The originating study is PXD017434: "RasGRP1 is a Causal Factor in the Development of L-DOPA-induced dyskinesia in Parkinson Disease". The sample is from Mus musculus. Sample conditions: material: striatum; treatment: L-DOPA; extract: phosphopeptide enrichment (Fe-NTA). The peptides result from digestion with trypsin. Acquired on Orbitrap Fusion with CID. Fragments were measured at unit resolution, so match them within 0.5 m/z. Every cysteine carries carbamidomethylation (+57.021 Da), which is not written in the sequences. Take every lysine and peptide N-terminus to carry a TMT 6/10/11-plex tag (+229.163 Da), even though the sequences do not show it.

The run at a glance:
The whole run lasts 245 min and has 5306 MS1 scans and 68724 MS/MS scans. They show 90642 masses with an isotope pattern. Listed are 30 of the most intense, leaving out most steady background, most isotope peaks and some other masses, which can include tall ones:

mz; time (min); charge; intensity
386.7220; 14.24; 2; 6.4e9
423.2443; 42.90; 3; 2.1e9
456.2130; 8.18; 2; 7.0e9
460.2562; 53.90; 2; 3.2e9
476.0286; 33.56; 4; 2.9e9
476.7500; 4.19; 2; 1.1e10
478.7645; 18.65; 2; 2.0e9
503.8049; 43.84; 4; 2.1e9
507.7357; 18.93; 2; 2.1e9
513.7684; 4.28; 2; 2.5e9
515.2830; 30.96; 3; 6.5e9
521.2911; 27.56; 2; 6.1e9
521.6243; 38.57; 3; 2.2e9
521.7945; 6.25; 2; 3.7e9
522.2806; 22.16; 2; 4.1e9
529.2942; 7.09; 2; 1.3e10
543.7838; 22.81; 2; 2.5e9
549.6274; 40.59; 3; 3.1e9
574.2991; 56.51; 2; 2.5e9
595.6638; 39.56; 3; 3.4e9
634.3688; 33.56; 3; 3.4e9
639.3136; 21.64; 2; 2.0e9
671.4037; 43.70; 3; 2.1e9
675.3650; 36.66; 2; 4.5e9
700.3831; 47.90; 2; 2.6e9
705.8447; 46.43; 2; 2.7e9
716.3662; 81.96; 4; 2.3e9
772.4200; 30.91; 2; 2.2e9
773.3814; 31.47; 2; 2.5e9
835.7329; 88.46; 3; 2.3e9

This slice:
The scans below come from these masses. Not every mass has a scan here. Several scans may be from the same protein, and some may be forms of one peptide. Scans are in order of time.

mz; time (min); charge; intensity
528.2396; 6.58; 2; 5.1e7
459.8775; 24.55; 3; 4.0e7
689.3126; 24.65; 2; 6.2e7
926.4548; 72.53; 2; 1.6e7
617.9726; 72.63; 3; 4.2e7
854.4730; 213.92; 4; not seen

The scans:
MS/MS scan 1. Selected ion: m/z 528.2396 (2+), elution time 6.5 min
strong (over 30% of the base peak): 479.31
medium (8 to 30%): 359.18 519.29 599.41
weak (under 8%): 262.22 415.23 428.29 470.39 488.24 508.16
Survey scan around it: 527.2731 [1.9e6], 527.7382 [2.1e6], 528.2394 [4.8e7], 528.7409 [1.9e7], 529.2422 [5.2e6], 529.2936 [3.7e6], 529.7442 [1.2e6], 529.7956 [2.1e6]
Explained peaks: {"262.22": "y2 +SR", "359.18": "y3 +P", "415.23": "b2 +GQ", "428.29": "y4-H3PO4", "508.16": "y4-H2O", "599.41": "b4-H3PO4", "479.31": "precursor-H3PO4 2+", "519.29": "precursor-H2O 2+"}
Call: GQDS[Phospho]PSR, 99%
From: Protocadherin gamma-C5 (Pcdhgc5, Q91XW9)

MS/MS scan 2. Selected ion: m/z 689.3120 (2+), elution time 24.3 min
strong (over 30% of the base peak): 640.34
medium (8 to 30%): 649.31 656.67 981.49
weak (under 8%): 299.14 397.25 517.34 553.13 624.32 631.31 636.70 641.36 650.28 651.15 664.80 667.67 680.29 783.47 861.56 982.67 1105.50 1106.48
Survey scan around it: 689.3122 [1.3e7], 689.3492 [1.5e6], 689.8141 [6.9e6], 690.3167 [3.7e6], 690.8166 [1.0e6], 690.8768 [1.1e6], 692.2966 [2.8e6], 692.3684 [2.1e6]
Explained peaks: {"517.34": "y4", "981.49": "y8", "397.25": "b1 +S[Phospho]", "1106.48": "b7", "640.34": "precursor-H3PO4 2+", "680.29": "precursor-H2O 2+", "982.67": "y8 13C"}
Call: S[Phospho]PTHEMNPR, 99%
From: Opalin (Opalin, Q7M750)

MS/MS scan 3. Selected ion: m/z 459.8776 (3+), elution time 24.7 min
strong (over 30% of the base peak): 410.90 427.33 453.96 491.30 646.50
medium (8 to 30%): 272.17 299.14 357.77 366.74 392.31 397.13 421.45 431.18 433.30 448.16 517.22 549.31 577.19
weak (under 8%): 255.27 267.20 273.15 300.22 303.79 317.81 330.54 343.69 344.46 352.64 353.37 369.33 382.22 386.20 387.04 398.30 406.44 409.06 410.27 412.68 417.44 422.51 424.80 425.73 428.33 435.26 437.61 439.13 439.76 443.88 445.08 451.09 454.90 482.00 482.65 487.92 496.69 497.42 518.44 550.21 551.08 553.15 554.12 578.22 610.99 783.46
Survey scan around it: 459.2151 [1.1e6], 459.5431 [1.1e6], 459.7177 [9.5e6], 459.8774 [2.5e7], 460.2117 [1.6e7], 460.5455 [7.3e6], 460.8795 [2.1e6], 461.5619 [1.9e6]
Explained peaks: {"272.17": "y2 +PR", "386.20": "y3 +N", "517.22": "y4 +M", "783.46": "y6 +HE", "392.31": "y6 2+", "491.30": "y8 2+ +PT", "397.13": "b1 +S[Phospho]", "366.74": "b4 2+ +PTH", "431.18": "b5 2+ +E", "496.69": "b6 2+ +M", "577.19": "b3-H2O", "317.81": "b4-H3PO4 2+", "357.77": "b4-H2O 2+", "382.22": "b5-H3PO4 2+", "448.16": "b6-H3PO4 2+", "427.33": "precursor-H3PO4 3+", "453.96": "precursor-H2O 3+", "387.04": "y3 13C", "398.30": "b1 13C", "578.22": "b3-H2O 13C"}
Call: S[Phospho]PTHEMNPR, 98%
From: Opalin (Opalin, Q7M750)

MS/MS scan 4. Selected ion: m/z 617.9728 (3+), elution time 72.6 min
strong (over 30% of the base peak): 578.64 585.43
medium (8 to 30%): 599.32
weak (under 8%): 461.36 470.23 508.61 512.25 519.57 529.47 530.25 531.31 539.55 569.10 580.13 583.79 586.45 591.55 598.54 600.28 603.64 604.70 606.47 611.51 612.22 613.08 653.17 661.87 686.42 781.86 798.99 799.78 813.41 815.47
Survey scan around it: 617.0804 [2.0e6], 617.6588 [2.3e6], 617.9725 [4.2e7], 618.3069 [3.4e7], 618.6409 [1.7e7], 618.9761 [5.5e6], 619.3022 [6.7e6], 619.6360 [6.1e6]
Explained peaks: {"815.47": "y4", "578.64": "y7 2+ +PSR", "661.87": "y8 2+ +S[Phospho]", "530.25": "b3 +GQD", "583.79": "b8 2+", "599.32": "b4-H3PO4", "585.43": "precursor-H3PO4 3+", "531.31": "b3 13C", "600.28": "b4-H3PO4 13C"}
Call: GQDS[Phospho]PSREFYK, 85% or GQDSPS[Phospho]REFYK, 10%
The peaks do not settle the modification site.
From: Protocadherin gamma-C5 (Pcdhgc5, Q91XW9)

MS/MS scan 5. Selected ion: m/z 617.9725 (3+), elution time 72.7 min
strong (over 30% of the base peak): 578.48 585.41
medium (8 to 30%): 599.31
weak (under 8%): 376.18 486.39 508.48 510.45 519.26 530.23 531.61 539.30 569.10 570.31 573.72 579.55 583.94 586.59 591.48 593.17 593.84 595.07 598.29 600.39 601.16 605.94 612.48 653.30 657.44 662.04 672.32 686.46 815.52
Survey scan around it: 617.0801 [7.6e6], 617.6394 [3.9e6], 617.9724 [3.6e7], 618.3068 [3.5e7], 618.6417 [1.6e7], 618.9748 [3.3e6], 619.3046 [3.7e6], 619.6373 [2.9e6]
The same precursor as scan 4 and at about the same time. The peaks in common include scan 4's b3, b8 2+, y7 2+ and y8 2+.
Explained peaks: {"539.30": "y2 +YK", "686.46": "y3 +F", "578.48": "y7 2+", "662.04": "y8 2+ +S[Phospho]", "530.23": "b3 +GQD", "519.26": "b7 2+", "583.94": "b8 2+ +E", "599.31": "b4-H3PO4", "585.41": "precursor-H3PO4 3+", "600.39": "b4-H3PO4 13C"}
Call: GQDS[Phospho]PSREFYK, 90% or GQDSPS[Phospho]REFYK, 10%
The peaks do not settle the modification site.
From: Protocadherin gamma-C5 (Pcdhgc5, Q91XW9)

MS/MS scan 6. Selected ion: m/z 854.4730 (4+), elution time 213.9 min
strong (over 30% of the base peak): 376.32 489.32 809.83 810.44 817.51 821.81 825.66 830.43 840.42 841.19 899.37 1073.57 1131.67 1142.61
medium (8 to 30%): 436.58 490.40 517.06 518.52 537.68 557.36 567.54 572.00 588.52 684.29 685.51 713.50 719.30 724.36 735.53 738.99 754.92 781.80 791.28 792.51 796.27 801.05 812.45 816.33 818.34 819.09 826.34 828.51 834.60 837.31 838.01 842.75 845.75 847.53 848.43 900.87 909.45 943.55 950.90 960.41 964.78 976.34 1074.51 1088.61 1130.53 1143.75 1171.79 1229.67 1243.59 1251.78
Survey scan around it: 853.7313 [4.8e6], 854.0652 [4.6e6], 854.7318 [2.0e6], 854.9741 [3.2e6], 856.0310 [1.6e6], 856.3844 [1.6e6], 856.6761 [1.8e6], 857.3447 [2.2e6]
Explained peaks: {"376.32": "y1 +K", "489.32": "y2 +I", "588.52": "y3 +V", "817.51": "y5 +TQ", "1088.61": "y8 +GTI", "810.44": "y13 2+", "909.45": "y15 2+ +VV", "719.30": "b4", "847.53": "b5 +Q", "960.41": "b6 +L", "1073.57": "b7 +L", "899.37": "b14 2+", "1142.61": "b8-H3PO4", "840.42": "b13-H2O 2+", "943.55": "b6-NH3 or y16-H2O 2+", "1171.79": "y20 2+ or y9-H2O", "830.43": "precursor-H3PO4 4+", "490.40": "y2 13C", "818.34": "y5 13C", "848.43": "b5 13C", "1074.51": "b7 13C"}
Call: TFQLQLLS[Phospho]PSSSVVPAFNTGTITQVIK, 55% or TFQLQLLSPSSS[Phospho]VVPAFNTGTITQVIK, 10% or TFQLQLLSPSS[Phospho]SVVPAFNTGTITQVIK, 10% or TFQLQLLSPS[Phospho]SSVVPAFNTGTITQVIK, 10%
The peaks do not settle the modification site.
From: AP-1 complex subunit gamma-1 (Ap1g1, P22892)

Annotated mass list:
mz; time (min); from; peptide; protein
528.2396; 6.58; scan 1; GQDS[Phospho]PSR; Pcdhgc5
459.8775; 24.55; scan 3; S[Phospho]PTHEMNPR; Opalin
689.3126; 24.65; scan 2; S[Phospho]PTHEMNPR; Opalin
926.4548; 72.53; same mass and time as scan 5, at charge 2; GQDS[Phospho]PSREFYK (site uncertain); Pcdhgc5
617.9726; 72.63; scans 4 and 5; GQDS[Phospho]PSREFYK (site uncertain); Pcdhgc5
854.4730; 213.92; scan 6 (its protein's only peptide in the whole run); TFQLQLLS[Phospho]PSSSVVPAFNTGTITQVIK (site uncertain); Ap1g1 (rests on one peptide)

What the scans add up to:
- Scans 1, 4 and 5: 2 peptides of Protocadherin gamma-C5 (Pcdhgc5, Q91XW9). These scans cover residues 733-743 of its 944 residues.